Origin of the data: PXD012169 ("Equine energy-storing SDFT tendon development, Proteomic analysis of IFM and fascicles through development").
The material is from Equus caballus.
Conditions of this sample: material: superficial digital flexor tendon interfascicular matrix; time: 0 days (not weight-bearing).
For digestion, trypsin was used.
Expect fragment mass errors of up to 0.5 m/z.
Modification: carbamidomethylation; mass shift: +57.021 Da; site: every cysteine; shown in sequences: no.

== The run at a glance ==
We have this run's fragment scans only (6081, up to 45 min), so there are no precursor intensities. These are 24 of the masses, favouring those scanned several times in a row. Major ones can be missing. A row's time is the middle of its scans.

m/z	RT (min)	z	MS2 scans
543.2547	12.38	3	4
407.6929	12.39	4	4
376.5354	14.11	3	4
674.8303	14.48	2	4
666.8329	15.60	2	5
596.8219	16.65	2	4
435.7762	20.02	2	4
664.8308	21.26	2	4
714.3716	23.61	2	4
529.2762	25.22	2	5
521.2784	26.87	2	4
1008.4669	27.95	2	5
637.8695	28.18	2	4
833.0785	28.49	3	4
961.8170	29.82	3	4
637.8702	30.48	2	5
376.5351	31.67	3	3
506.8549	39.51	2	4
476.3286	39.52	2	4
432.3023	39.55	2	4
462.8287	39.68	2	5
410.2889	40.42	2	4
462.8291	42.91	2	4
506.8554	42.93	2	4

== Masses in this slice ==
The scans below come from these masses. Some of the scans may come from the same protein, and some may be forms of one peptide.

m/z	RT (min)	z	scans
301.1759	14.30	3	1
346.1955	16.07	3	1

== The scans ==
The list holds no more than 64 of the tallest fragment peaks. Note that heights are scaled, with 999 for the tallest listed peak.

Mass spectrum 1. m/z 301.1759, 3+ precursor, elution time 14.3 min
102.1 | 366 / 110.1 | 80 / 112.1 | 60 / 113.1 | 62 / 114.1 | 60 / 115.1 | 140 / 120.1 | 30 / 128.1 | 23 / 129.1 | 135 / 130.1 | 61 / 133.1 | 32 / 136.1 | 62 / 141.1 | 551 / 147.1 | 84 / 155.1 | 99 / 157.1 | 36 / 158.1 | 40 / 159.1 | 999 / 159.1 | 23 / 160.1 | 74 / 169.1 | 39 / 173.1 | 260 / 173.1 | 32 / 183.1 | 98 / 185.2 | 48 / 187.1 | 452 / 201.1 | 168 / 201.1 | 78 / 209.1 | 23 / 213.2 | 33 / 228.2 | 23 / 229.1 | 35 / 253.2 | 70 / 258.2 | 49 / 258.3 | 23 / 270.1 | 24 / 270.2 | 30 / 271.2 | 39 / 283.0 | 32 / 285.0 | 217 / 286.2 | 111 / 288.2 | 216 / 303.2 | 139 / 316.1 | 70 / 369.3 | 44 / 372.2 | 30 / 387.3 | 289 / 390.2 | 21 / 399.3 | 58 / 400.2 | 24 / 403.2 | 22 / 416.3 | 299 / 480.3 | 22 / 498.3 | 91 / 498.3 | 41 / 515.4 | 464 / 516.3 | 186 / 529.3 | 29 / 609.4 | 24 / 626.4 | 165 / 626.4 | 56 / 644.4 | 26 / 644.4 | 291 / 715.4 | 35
Ion assignments: 147.1 is y1; 303.2 is y2; 416.3 is y3; 515.4 is y4; 644.4 is y5; 715.4 is y6; 187.1 is b2; 387.3 is b4; 129.1 is y1-H2O; 399.3 is y3-NH3; 498.3 is y4-NH3; 626.4 is y5-H2O; 169.1 is b2-H2O; 159.1 is a2; 516.3 is y4+i
Candidate: ADAEVLRK (confidence 90%); else KEEQVLR (confidence 5%)

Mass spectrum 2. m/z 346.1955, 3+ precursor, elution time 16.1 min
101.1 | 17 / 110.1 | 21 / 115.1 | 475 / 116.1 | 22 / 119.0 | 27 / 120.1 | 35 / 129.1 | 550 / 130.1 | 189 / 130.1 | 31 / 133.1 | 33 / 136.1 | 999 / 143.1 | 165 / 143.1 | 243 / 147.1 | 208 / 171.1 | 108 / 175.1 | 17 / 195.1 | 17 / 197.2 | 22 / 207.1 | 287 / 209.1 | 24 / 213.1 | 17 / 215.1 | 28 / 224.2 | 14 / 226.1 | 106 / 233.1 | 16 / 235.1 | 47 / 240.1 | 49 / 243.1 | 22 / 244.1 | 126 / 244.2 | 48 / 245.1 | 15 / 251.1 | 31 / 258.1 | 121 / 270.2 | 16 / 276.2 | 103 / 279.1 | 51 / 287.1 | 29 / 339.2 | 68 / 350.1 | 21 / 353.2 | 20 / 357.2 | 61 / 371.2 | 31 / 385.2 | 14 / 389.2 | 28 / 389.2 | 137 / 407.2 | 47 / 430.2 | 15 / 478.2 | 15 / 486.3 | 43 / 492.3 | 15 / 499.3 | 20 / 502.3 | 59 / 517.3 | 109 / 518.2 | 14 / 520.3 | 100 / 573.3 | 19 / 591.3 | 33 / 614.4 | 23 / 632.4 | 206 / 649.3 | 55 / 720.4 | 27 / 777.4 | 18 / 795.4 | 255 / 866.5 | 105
Ion assignments: 147.1 is y1; 276.2 is y2; 389.2 is y3; 517.3 is y4; 632.4 is y5; 795.4 is y6; 866.5 is y7; 171.1 is b2; 520.3 is b5; 129.1 is y1-H2O; 258.1 is y2-H2O; 371.2 is y3-H2O; 614.4 is y5-H2O; 502.3 is b5-H2O; 143.1 is a2; 136.1 is Imm-Y; 518.2 is y4+i
Candidate: VAAYDKLEK (confidence 90%); else GAEYVASVLK (confidence 5%)

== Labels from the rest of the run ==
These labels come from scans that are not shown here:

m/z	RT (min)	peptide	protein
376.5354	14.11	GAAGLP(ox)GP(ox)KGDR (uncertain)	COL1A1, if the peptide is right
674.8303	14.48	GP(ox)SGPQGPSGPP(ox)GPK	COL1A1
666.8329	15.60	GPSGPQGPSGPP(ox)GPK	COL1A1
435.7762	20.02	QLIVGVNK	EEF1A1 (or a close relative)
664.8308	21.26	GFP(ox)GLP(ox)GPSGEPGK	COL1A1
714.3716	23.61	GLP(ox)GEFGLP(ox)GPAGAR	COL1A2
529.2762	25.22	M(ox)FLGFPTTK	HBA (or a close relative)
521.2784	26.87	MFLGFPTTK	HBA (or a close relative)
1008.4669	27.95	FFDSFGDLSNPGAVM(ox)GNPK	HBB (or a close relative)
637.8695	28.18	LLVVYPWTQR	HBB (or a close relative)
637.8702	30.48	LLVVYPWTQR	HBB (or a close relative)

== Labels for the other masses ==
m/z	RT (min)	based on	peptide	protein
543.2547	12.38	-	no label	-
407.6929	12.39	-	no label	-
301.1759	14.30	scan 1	ADAEVLRK	ANXA5
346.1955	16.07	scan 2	VAAYDKLEK	MYH9
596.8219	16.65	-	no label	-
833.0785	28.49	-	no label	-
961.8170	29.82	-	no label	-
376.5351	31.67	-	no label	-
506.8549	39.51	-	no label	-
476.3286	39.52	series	probably an ethoxylated polymer, in a series 44.026 Da apart in neutral mass	-
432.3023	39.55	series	probably an ethoxylated polymer, in a series 44.026 Da apart in neutral mass	-
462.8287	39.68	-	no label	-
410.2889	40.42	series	probably an ethoxylated polymer, in a series 44.026 Da apart in neutral mass	-
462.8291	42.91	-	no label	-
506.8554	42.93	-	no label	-